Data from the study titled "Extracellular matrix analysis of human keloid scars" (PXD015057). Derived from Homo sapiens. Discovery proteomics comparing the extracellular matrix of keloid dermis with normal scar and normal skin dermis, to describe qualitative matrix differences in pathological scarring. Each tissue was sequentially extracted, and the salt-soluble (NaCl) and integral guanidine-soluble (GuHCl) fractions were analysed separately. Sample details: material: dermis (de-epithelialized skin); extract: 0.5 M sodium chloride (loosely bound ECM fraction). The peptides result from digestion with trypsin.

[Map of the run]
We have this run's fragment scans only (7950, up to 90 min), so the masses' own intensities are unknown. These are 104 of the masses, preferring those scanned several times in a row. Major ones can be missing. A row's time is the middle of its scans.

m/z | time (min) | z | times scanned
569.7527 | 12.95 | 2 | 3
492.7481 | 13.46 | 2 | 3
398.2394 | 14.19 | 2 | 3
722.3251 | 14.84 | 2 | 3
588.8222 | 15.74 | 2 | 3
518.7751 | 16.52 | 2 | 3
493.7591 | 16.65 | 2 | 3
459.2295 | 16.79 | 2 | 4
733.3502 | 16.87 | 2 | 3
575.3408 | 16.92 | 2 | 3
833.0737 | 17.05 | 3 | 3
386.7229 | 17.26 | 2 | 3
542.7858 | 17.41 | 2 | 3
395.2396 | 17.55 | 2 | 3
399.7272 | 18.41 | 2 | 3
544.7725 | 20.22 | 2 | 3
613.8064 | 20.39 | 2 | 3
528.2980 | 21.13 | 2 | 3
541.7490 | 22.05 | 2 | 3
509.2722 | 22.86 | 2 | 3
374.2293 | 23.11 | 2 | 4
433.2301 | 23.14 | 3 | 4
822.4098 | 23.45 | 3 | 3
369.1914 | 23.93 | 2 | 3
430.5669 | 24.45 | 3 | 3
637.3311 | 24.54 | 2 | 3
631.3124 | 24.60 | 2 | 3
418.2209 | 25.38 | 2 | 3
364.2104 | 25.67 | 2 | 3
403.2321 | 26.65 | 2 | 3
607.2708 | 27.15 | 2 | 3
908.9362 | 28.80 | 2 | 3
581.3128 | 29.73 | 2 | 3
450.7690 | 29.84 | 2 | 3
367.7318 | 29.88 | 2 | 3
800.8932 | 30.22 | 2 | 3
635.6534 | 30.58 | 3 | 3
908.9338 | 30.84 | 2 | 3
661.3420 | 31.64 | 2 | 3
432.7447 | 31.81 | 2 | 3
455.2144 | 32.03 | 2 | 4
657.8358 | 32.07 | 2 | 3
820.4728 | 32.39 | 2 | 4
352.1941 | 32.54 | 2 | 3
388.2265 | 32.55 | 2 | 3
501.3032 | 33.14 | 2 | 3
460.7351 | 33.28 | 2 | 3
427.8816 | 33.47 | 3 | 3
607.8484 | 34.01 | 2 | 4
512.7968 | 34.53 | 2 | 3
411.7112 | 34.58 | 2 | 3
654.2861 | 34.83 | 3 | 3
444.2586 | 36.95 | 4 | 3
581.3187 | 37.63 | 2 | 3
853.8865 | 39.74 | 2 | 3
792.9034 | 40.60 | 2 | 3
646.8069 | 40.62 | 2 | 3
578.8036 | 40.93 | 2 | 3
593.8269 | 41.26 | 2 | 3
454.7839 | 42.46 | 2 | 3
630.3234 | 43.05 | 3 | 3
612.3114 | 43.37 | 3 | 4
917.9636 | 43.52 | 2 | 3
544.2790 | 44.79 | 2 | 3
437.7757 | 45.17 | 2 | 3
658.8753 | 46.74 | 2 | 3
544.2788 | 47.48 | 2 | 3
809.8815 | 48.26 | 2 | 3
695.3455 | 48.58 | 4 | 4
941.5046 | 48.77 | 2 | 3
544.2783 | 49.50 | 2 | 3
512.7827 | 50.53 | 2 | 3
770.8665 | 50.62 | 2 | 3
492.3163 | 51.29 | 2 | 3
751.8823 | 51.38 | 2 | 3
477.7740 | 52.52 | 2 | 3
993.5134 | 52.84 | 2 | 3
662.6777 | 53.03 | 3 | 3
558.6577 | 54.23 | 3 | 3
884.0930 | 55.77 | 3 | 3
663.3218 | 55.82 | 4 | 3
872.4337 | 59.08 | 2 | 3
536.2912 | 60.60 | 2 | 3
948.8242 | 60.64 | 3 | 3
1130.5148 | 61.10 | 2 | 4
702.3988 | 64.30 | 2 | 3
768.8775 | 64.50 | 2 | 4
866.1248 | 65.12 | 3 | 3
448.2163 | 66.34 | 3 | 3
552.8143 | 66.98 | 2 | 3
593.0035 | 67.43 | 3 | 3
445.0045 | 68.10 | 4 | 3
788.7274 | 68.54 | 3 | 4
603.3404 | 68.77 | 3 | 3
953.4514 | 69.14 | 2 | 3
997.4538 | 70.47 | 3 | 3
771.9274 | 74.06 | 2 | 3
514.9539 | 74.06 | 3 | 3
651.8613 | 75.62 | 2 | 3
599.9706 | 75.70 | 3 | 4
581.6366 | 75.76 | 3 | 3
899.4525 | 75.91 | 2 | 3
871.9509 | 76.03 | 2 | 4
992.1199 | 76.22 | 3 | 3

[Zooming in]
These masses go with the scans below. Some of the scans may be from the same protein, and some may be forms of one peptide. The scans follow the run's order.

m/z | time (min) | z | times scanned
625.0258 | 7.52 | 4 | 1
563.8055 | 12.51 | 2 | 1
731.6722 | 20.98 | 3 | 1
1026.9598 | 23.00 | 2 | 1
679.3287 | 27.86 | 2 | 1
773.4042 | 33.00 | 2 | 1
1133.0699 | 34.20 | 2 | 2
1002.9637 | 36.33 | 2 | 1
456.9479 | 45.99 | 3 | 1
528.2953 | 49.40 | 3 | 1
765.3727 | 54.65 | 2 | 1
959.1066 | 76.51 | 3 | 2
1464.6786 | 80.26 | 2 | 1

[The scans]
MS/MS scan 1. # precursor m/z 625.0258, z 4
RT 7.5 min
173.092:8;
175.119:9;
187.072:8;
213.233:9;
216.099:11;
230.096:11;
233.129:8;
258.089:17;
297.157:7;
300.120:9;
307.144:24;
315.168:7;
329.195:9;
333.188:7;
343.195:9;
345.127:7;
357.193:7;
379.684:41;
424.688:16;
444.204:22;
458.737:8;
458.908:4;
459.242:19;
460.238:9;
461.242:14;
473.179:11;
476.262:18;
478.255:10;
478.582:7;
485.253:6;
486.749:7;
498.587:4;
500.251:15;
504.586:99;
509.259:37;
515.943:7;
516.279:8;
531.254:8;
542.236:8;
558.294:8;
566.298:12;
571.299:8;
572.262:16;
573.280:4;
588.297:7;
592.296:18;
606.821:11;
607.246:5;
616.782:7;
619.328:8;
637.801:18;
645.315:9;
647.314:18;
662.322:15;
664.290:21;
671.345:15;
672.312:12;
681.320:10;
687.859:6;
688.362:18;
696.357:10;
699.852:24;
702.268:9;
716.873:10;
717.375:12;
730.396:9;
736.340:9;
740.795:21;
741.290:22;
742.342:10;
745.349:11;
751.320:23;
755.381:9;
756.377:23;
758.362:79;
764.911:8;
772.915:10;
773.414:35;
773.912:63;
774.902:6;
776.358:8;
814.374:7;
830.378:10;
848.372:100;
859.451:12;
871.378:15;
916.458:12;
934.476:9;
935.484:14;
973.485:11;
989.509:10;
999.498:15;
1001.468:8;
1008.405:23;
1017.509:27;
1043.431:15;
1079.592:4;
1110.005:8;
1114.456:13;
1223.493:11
Leading candidate: GKRPYQEGTPC[Carbamidomethyl]SQC[Carbamidomethyl]PSGYHC[Carbamidomethyl]K
Confidence: near certain, 99%
Fragment assignments:
mz,ion
307.144,y2
444.204,y3
664.290,y5
751.320,y6
848.372,y7
424.688,y7^2
1008.405,y8
1223.493,y10
740.795,y12^2
730.396,b6
859.451,b7
916.458,b8
458.737,b8^2
1017.509,b9
509.259,b9^2
637.801,b11^2
681.320,b12^2
745.349,b13^2
830.378,y7-H2O
357.193,b6-NH3^2
999.498,b9-H2O
500.251,b9-H2O^2
672.312,b12-H2O^2
736.340,b13-H2O^2
473.179,internal-PC[Carbamidomethyl]SQ
542.236,internal-PSGYH
702.268,internal-PSGYHC[Carbamidomethyl]
741.290,y12^2 M+1

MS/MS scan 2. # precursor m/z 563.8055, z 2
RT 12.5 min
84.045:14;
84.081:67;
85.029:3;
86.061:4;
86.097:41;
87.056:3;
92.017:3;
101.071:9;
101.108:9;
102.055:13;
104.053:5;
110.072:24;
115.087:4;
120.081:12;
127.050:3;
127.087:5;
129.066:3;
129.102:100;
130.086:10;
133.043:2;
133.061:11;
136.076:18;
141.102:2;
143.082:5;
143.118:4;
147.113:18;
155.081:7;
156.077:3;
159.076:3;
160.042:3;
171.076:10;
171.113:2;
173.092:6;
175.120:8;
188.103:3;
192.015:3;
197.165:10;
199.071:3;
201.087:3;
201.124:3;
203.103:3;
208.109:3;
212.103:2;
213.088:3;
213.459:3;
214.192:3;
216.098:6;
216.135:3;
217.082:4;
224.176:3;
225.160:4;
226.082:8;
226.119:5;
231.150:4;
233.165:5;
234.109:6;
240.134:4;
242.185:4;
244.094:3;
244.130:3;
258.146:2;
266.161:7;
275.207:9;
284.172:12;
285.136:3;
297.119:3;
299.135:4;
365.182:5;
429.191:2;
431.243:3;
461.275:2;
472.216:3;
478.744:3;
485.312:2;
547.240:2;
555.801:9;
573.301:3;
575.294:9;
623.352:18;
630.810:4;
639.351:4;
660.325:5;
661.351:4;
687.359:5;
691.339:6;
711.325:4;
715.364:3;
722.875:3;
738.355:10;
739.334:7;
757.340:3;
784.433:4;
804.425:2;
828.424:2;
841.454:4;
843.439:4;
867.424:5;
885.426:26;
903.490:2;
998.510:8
Leading candidate: KIFYGSFHK
Confidence: near certain, 99%
Fragment assignments:
mz,ion
147.113,y1
284.172,y2
431.243,y3
575.294,y5
738.355,y6
885.426,y7
998.510,y8
242.185,b2
843.439,b7
129.102,y1-H2O
130.086,y1-NH3
266.161,y2-H2O
224.176,b2-H2O
225.160,b2-NH3
101.108,a1
214.192,a2
429.191,internal-GSFH
84.081,imm. K-NH3
86.097,imm. L/I
110.072,imm. H
120.081,imm. F
136.076,imm. Y

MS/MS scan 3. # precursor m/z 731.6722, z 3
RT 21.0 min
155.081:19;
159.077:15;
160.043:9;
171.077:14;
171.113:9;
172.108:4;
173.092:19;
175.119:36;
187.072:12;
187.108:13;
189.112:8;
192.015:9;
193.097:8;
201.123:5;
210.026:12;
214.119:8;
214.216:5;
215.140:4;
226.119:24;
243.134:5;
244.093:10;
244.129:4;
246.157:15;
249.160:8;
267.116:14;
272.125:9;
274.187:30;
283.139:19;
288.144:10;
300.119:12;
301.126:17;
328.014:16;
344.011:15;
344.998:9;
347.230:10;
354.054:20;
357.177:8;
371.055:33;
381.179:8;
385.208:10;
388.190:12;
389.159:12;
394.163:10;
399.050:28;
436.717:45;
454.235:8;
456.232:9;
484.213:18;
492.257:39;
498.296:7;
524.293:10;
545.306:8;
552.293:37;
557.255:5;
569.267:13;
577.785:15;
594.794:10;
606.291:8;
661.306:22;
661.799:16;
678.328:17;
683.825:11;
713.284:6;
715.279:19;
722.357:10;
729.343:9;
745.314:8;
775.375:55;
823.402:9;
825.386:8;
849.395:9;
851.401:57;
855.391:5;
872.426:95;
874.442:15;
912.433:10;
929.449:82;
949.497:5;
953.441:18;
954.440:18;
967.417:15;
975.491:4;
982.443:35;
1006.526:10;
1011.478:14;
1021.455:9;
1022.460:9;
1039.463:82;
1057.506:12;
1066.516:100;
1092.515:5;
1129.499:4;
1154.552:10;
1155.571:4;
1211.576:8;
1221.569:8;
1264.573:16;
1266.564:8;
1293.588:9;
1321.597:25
Leading candidate: RGPP[Oxidation]GAP[Oxidation]GEMGPQGPPGEP[Oxidation]GFR
Confidence: likely, 70%
Other contenders: another sequence or form (long shot, 30%)
Fragment assignments:
mz,ion
175.119,y1
492.257,y4
678.328,y6
775.375,y7
388.190,y7^2
872.426,y8
436.717,y8^2
929.449,y9
1057.506,y10
1154.552,y11
577.785,y11^2
1211.576,y12
606.291,y12^2
552.293,b6
722.357,b8
851.401,b9
982.443,b10
1039.463,b11
1264.573,b13
1321.597,b14
661.306,b14^2
855.391,y8-NH3
569.267,y11-NH3^2
1021.455,b11-H2O
524.293,a6
823.402,a9
155.081,internal-GP
159.077,internal-GE-CO
171.077,internal-P[Oxidation]G
187.072,internal-GE
226.119,internal-PQ
283.139,internal-GPQ
300.119,internal-P[Oxidation]GE
381.179,internal-PPGE
1022.460,b11-H2O M+1

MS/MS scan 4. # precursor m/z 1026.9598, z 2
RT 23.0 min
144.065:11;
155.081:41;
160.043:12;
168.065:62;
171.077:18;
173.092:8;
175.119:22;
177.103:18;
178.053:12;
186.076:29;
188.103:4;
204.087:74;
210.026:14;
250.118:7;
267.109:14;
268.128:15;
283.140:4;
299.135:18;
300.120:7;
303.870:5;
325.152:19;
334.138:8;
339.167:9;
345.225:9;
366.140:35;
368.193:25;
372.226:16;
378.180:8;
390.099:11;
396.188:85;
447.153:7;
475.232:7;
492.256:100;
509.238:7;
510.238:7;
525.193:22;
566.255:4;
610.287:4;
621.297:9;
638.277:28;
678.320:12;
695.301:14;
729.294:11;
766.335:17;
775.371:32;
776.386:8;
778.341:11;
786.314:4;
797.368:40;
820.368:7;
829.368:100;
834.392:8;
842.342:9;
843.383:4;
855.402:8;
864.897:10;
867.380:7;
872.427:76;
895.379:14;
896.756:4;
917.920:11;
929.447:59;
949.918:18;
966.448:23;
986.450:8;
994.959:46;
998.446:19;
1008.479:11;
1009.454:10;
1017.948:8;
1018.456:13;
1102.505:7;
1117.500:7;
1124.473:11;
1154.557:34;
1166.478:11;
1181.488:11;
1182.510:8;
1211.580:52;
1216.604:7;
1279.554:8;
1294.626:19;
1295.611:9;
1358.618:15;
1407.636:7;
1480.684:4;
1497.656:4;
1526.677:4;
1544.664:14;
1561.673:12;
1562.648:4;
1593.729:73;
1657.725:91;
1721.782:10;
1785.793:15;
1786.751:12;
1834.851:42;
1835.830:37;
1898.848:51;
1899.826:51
Leading candidate: GPP[Oxidation]GAP[Oxidation]GEM[Oxidation]GPQGPPGEP[Oxidation]GFR
Confidence: likely, 75%
Other contenders: another sequence or form (long shot, 25%)
Fragment assignments:
mz,ion
175.119,y1
492.256,y4
621.297,y5
678.320,y6
775.371,y7
872.427,y8
929.447,y9
1154.557,y11
1211.580,y12
1358.618,y13
1544.664,y15
1657.725,y16
829.368,y16^2
864.897,y17^2
1785.793,y18
1898.848,y19
949.918,y19^2
998.446,y20^2
155.081,b2
268.128,b3
325.152,b4
396.188,b5
509.238,b6
566.255,b7
695.301,b8
842.342,b9
1124.473,b12
1181.488,b13
1561.673,b17
475.232,y4-NH3
855.402,y8-NH3
1480.684,y15-CH4SO
1526.677,y15-H2O
1593.729,y16-CH4SO
797.368,y16-CH4SO^2
820.368,y16-H2O^2
1721.782,y18-CH4SO
917.920,y19-CH4SO^2
966.448,y20-CH4SO^2
250.118,b3-H2O
378.180,b5-H2O
778.341,b9-CH4SO
1497.656,b17-CH4SO
368.193,a5
994.959,precursor-CH4SO^2
1017.948,precursor-H2O^2
1018.456,precursor-NH3^2
171.077,internal-P[Oxidation]G
283.140,internal-GPQ
299.135,internal-GAP[Oxidation]G
300.120,internal-P[Oxidation]GE
339.167,internal-PP[Oxidation]GA
447.153,internal-P[Oxidation]GEM[Oxidation]

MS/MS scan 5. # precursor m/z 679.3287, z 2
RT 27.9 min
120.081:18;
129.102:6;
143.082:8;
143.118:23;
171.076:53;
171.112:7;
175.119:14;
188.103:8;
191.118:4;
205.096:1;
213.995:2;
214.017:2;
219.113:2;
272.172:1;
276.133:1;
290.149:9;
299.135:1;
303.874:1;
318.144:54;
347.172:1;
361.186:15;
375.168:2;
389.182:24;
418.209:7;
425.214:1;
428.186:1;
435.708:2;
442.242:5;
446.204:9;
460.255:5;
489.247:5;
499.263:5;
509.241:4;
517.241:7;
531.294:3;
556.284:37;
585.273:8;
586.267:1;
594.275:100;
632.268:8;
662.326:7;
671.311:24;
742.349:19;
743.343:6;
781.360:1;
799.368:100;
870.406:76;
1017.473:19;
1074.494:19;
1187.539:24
Leading candidate: GIP[Oxidation]GFAGADGGP[Oxidation]GPR
Confidence: likely, 75%
Other contenders: another sequence or form (long shot, 25%)
Fragment assignments:
mz,ion
175.119,y1
272.172,y2
442.242,y4
499.263,y5
556.284,y6
671.311,y7
742.349,y8
799.368,y9
870.406,y10
435.708,y10^2
1017.473,y11
509.241,y11^2
1074.494,y12
1187.539,y13
594.275,y13^2
171.112,b2
425.214,y4-NH3
781.360,y9-H2O
585.273,y13-H2O^2
143.118,a2
143.082,internal-P[Oxidation]G-CO
171.076,internal-P[Oxidation]G
191.118,internal-FA-CO
205.096,internal-GF
219.113,internal-FA
276.133,internal-GFA
318.144,internal-P[Oxidation]GF
347.172,internal-FAGA
389.182,internal-P[Oxidation]GFA
446.204,internal-P[Oxidation]GFAG
517.241,internal-P[Oxidation]GFAGA
120.081,imm. F

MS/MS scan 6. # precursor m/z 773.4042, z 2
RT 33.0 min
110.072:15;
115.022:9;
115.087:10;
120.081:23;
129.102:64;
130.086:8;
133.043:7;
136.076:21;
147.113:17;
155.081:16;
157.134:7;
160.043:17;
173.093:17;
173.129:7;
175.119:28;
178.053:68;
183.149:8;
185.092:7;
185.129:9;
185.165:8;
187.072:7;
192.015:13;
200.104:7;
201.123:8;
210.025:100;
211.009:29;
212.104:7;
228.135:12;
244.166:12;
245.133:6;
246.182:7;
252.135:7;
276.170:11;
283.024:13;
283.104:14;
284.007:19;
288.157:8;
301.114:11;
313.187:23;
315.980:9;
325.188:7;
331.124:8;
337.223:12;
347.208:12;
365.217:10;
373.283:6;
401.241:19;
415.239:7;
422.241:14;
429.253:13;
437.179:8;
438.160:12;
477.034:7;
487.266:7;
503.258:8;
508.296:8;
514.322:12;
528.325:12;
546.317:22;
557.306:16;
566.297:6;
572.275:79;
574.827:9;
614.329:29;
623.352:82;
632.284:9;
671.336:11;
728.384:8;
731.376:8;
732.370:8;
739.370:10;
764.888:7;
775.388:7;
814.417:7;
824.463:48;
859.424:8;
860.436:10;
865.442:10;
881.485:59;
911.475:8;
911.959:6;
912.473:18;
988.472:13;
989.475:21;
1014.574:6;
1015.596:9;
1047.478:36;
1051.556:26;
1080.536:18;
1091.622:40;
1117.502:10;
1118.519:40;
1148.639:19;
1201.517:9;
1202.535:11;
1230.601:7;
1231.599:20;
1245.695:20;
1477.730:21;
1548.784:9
Leading candidate: EGNPGPLGPIGP[Oxidation]P[Oxidation]GVR
Confidence: likely, 70%
Other contenders: another sequence or form (long shot, 30%)
Fragment assignments:
mz,ion
175.119,y1
557.306,y5
614.329,y6
824.463,y8
881.485,y9
1091.622,y11
546.317,y11^2
1148.639,y12
574.827,y12^2
1245.695,y13
623.352,y13^2
187.072,b2
301.114,b3
283.104,b3-H2O
437.179,b5-H2O
438.160,b5-NH3
764.888,precursor-NH3^2
252.135,internal-PGP
325.188,internal-GPLG
365.217,internal-PGPL
422.241,internal-PGPLG

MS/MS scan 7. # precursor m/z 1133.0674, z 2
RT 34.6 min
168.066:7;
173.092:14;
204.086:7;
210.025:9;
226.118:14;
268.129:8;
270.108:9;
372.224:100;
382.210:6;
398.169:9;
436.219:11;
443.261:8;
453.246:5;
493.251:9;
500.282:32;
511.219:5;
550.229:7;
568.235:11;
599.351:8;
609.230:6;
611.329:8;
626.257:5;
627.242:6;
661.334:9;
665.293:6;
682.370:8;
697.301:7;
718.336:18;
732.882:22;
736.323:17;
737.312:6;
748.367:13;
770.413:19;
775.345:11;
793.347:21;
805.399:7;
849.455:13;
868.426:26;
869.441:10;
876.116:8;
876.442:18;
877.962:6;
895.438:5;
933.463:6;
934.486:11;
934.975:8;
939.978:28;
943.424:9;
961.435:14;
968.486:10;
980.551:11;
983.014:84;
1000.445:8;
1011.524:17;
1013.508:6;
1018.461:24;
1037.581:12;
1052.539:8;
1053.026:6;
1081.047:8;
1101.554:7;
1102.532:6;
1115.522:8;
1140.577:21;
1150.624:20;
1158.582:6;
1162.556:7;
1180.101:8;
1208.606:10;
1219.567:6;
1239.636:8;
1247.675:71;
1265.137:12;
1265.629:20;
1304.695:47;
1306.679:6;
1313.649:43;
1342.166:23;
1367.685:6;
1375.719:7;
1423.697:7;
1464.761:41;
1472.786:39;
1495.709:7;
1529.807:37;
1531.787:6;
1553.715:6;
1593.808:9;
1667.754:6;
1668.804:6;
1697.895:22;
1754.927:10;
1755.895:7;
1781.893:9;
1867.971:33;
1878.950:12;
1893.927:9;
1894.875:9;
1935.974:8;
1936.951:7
Leading candidate: ANKYDGSGQIAMTTNLLSQPR
Confidence: toss-up, 60%
Other contenders: another sequence or form (toss-up, 40%)
Fragment assignments:
mz,ion
1472.786,y13
1529.807,y14
736.323,b7
793.347,b8
933.463,b18^2

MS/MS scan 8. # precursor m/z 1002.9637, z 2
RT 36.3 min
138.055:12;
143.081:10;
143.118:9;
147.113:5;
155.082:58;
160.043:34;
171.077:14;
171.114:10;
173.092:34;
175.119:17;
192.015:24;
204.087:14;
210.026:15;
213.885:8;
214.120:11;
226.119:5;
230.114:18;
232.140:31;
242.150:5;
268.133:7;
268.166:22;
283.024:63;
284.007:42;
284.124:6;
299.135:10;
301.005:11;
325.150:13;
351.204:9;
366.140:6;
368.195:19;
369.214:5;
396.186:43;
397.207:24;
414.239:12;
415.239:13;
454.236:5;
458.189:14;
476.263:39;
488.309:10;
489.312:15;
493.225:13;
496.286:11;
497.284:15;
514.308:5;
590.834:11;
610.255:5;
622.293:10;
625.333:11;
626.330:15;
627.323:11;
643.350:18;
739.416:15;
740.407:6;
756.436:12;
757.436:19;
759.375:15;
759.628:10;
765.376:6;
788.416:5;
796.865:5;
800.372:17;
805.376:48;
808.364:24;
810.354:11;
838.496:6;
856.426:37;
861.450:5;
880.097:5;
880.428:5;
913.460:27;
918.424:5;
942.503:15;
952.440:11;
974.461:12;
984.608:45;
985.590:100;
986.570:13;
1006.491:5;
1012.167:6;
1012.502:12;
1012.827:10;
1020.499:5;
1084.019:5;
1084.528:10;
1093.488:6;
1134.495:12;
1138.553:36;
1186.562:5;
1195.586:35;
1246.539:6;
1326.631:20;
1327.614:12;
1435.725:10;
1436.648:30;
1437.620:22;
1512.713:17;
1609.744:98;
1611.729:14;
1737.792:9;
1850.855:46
Leading candidate: GPP[Oxidation]GAPGEMGPQGPPGEPGFR
Confidence: very likely, 95%
Fragment assignments:
mz,ion
175.119,y1
476.263,y4
759.375,y7
856.426,y8
913.460,y9
1138.553,y11
1195.586,y12
1326.631,y13
1512.713,y15
1609.744,y16
805.376,y16^2
1737.792,y18
1850.855,y19
974.461,y20^2
155.082,b2
268.133,b3
325.150,b4
396.186,b5
810.354,b9
1246.539,b14
796.865,y16-NH3^2
368.195,a5
226.119,internal-GAP
284.124,internal-PGE

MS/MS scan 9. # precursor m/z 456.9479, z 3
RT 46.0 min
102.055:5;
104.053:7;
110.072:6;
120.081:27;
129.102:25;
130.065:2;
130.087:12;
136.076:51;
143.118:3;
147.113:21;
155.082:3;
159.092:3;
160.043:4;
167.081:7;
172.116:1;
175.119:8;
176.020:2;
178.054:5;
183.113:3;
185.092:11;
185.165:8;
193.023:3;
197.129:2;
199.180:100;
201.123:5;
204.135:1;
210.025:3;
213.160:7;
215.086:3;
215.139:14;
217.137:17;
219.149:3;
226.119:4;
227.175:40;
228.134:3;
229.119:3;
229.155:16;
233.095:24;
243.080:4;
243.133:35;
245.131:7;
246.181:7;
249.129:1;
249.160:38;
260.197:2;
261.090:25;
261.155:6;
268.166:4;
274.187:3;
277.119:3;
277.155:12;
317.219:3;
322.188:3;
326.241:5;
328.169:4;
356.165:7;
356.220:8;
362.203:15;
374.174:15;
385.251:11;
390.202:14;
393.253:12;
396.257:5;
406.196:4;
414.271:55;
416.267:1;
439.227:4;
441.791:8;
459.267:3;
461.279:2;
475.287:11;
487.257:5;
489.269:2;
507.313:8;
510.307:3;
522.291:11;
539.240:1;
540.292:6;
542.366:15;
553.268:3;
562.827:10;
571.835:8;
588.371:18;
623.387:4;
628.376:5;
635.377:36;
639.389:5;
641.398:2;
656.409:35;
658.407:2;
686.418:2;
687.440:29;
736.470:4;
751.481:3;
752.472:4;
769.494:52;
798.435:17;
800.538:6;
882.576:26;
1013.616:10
Leading candidate: LLEMILNKPGLK
Confidence: near certain, 99%
Fragment assignments:
mz,ion
147.113,y1
260.197,y2
317.219,y3
414.271,y4
542.366,y5
656.409,y6
769.494,y7
385.251,y7^2
882.576,y8
441.791,y8^2
1013.616,y9
507.313,y9^2
571.835,y10^2
628.376,y11^2
227.175,b2
356.220,b3
487.257,b4
129.102,y1-H2O
130.087,y1-NH3
396.257,y4-H2O
639.389,y6-NH3
752.472,y7-NH3
562.827,y10-H2O^2
199.180,a2
459.267,a4
268.166,internal-PGL
356.165,internal-LEM-H2O
374.174,internal-LEM
102.055,imm. E
104.053,imm. M

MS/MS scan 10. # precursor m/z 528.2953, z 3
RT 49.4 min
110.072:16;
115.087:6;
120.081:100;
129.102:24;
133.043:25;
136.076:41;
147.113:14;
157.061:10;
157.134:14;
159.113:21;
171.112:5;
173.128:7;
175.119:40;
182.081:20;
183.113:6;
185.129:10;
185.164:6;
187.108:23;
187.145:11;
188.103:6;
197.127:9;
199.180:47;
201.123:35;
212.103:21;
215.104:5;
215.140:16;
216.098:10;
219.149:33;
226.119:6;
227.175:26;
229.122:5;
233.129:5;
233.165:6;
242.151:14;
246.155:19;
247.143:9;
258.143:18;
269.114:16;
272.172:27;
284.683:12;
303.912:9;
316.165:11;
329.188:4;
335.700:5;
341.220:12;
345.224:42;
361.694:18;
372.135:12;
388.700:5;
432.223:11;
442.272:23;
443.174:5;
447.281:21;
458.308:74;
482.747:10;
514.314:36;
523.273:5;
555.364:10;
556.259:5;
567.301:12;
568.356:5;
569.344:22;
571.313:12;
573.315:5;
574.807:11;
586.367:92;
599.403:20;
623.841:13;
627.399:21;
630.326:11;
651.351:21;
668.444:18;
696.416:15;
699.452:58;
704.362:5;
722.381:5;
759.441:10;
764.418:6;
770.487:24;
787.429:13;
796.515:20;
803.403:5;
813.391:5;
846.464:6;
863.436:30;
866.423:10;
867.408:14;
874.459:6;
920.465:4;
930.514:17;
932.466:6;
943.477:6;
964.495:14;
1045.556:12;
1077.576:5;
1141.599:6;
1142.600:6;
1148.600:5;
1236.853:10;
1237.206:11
Leading candidate: ILNTPNC[Carbamidomethyl]ALQIVAR
Confidence: near certain, 99%
Fragment assignments:
mz,ion
175.119,y1
246.155,y2
345.224,y3
458.308,y4
586.367,y5
699.452,y6
770.487,y7
930.514,y8
571.313,y10^2
227.175,b2
341.220,b3
442.272,b4
813.391,b7
569.344,y5-NH3
866.423,b8-H2O
867.408,b8-NH3
199.180,a2
372.135,internal-PNC[Carbamidomethyl]
443.174,internal-PNC[Carbamidomethyl]A
133.043,imm. C(cam)

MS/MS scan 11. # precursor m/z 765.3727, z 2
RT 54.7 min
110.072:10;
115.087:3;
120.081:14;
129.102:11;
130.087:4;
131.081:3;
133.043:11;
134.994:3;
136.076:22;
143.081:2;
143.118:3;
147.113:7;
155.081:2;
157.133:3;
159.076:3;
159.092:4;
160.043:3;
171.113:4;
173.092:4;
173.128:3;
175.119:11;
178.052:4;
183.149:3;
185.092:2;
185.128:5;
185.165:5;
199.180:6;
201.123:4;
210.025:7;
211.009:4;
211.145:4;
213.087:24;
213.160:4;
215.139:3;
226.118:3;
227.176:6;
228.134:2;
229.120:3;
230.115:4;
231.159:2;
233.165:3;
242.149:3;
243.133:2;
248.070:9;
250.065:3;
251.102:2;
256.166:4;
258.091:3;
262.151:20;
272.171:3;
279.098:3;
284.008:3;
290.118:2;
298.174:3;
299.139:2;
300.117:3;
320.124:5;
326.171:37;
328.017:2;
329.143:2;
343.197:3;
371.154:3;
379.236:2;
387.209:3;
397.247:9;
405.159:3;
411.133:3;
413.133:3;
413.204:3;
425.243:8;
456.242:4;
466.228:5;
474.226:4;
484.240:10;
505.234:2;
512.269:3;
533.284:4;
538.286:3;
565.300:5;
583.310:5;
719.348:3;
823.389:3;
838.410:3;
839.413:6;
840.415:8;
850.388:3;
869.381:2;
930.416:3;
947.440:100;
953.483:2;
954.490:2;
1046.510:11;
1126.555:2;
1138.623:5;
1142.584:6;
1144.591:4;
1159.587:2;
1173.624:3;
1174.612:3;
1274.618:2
Leading candidate: ASPDLVPMGEWTAR
Confidence: near certain, 99%
Fragment assignments:
mz,ion
175.119,y1
533.284,y4
719.348,y6
850.388,y7
947.440,y8
474.226,y8^2
1046.510,y9
1159.587,y10
1274.618,y11
159.076,b2
371.154,b4
484.240,b5
583.310,b6
930.416,y8-NH3
466.228,b5-H2O
565.300,b6-H2O
131.081,a2
228.134,a3
456.242,a5
300.117,internal-SPD
326.171,internal-PDL
413.204,internal-SPDL
425.243,internal-PDLV
159.092,imm. W

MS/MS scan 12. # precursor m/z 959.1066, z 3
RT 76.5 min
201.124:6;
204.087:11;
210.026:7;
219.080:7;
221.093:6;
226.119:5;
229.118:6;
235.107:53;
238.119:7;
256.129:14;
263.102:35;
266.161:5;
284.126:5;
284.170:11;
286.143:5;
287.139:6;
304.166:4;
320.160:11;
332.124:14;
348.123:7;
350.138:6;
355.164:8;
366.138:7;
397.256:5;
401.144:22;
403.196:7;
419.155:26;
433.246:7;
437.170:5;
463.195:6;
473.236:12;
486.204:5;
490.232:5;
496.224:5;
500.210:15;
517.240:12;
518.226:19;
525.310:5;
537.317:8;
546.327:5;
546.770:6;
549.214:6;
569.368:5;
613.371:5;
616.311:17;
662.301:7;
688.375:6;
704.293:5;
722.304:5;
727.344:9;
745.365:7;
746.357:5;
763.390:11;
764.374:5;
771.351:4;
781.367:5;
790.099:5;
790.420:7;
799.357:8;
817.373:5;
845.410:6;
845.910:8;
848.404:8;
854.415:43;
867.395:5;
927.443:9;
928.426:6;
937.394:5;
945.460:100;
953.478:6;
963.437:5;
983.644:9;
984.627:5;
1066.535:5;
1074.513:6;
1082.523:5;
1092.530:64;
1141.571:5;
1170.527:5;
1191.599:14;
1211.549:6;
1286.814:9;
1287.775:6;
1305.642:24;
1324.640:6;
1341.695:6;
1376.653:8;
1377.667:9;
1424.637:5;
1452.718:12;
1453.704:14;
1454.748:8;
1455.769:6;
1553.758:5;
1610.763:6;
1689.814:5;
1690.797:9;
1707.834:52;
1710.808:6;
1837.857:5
Leading candidate: DFSSVEGVSMEPGTFNVFPC[Carbamidomethyl]YQLHK
Confidence: near certain, 99%
Fragment assignments:
mz,ion
284.170,y2
397.256,y3
525.310,y4
688.375,y5
848.404,y6
945.460,y7
473.236,y7^2
1092.530,y8
546.770,y8^2
1191.599,y9
1305.642,y10
1452.718,y11
1553.758,y12
1610.763,y13
1707.834,y14
854.415,y14^2
1170.527,y20^2
263.102,b2
350.138,b3
437.170,b4
722.304,b7
266.161,y2-H2O
928.426,y7-NH3
1689.814,y14-H2O
1690.797,y14-NH3
845.410,y14-H2O^2
845.910,y14-NH3^2
1211.549,y21-NH3^2
332.124,b3-H2O
419.155,b4-H2O
518.226,b5-H2O
704.293,b7-H2O
235.107,a2
201.124,internal-VE-CO
219.080,internal-SM
229.118,internal-VE
238.119,internal-PGT-H2O
256.129,internal-PGT
284.126,internal-EPG
348.123,internal-SME
403.196,internal-PGTF
517.240,internal-PGTFN
549.214,internal-PC[Carbamidomethyl]YQ
616.311,internal-PGTFNV
662.301,internal-PC[Carbamidomethyl]YQL
799.357,internal-PC[Carbamidomethyl]YQLH

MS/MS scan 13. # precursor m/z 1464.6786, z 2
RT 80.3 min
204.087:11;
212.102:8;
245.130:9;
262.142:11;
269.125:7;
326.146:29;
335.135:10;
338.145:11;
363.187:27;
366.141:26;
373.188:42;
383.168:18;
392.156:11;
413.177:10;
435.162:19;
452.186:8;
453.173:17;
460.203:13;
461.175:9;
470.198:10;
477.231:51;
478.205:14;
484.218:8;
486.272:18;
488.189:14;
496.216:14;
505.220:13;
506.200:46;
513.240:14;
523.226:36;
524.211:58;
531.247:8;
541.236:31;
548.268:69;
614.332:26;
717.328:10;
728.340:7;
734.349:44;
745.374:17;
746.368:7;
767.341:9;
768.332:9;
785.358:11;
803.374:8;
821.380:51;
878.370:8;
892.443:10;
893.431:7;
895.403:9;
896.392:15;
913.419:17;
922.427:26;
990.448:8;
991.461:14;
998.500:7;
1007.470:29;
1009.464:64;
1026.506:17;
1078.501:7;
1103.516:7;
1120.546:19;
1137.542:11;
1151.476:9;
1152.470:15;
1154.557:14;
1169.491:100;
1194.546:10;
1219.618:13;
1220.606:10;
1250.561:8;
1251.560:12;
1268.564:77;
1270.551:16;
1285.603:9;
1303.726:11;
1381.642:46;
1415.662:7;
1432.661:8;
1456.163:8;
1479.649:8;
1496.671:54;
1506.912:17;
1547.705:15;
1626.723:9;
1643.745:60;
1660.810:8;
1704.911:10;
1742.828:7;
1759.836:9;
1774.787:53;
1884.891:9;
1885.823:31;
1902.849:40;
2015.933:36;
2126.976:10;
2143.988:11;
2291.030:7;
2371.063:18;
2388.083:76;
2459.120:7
Leading candidate: GPGGNSAPFQLQMFDIVC[Carbamidomethyl]STSWANTDK
Confidence: very likely, 90%
Fragment assignments:
mz,ion
262.142,y2
363.187,y3
477.231,y4
548.268,y5
734.349,y6
821.380,y7
922.427,y8
1009.464,y9
1169.491,y10
1268.564,y11
1381.642,y12
1496.671,y13
1643.745,y14
1774.787,y15
1902.849,y16
2015.933,y17
2143.988,y18
2291.030,y19
2388.083,y20
1194.546,y20^2
2459.120,y21
212.102,b3
269.125,b4
383.168,b5
470.198,b6
541.236,b7
785.358,b9
913.419,b10
1026.506,b11
1154.557,b12
1285.603,b13
1432.661,b14
1547.705,b15
1660.810,b16
1759.836,b17
460.203,y4-NH3
531.247,y5-NH3
717.328,y6-NH3
803.374,y7-H2O
991.461,y9-H2O
1151.476,y10-H2O
1152.470,y10-NH3
1250.561,y11-H2O
1479.649,y13-NH3
1626.723,y14-NH3
1885.823,y16-NH3
2126.976,y18-NH3
2371.063,y20-NH3
366.141,b5-NH3
452.186,b6-H2O
453.173,b6-NH3
523.226,b7-H2O
524.211,b7-NH3
767.341,b9-H2O
768.332,b9-NH3
895.403,b10-H2O
896.392,b10-NH3
1137.542,b12-NH3
1415.662,b14-NH3
1742.828,b17-NH3
513.240,a7
998.500,a11
1456.163,precursor-NH3^2
245.130,internal-PF
326.146,internal-PGGN
373.188,internal-PFQ
413.177,internal-PGGNS
484.218,internal-PGGNSA
486.272,internal-PFQL
614.332,internal-PFQLQ
745.374,internal-PFQLQM
1251.560,y11-H2O M+1

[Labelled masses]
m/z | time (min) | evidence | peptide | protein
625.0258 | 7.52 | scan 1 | GKRPYQEGTPC[Carbamidomethyl]SQC[Carbamidomethyl]PSGYHC[Carbamidomethyl]K | PI16
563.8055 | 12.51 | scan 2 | KIFYGSFHK | COL14A1
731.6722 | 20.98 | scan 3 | RGPP[Oxidation]GAP[Oxidation]GEMGPQGPPGEP[Oxidation]GFR (uncertain) | COL4A2, if the peptide is right
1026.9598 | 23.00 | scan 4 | GPP[Oxidation]GAP[Oxidation]GEM[Oxidation]GPQGPPGEP[Oxidation]GFR (uncertain) | COL4A2, if the peptide is right
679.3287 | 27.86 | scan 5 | GIP[Oxidation]GFAGADGGP[Oxidation]GPR (uncertain) | COL4A2, if the peptide is right
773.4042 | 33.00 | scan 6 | EGNPGPLGPIGP[Oxidation]P[Oxidation]GVR (uncertain) | COL5A2, if the peptide is right
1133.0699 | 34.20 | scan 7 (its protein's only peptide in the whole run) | ANKYDGSGQIAMTTNLLSQPR (uncertain) | LRP2, if the peptide is right (rests on one peptide)
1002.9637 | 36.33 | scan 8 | GPP[Oxidation]GAPGEMGPQGPPGEPGFR | COL4A2
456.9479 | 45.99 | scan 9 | LLEMILNKPGLK | AKR1C2
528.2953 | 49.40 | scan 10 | ILNTPNC[Carbamidomethyl]ALQIVAR | CXCL12
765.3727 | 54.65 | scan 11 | ASPDLVPMGEWTAR | AP2A1
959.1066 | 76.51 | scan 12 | DFSSVEGVSMEPGTFNVFPC[Carbamidomethyl]YQLHK | COL14A1
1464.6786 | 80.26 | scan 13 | GPGGNSAPFQLQMFDIVC[Carbamidomethyl]STSWANTDK | COL14A1

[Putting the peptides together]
- Scans 2, 12 and 13: 3 peptides of Collagen alpha-1(XIV) chain (COL14A1, Q05707). These scans cover residues 1242-1266, 1351-1359 and 1405-1431 of its 1796 residues.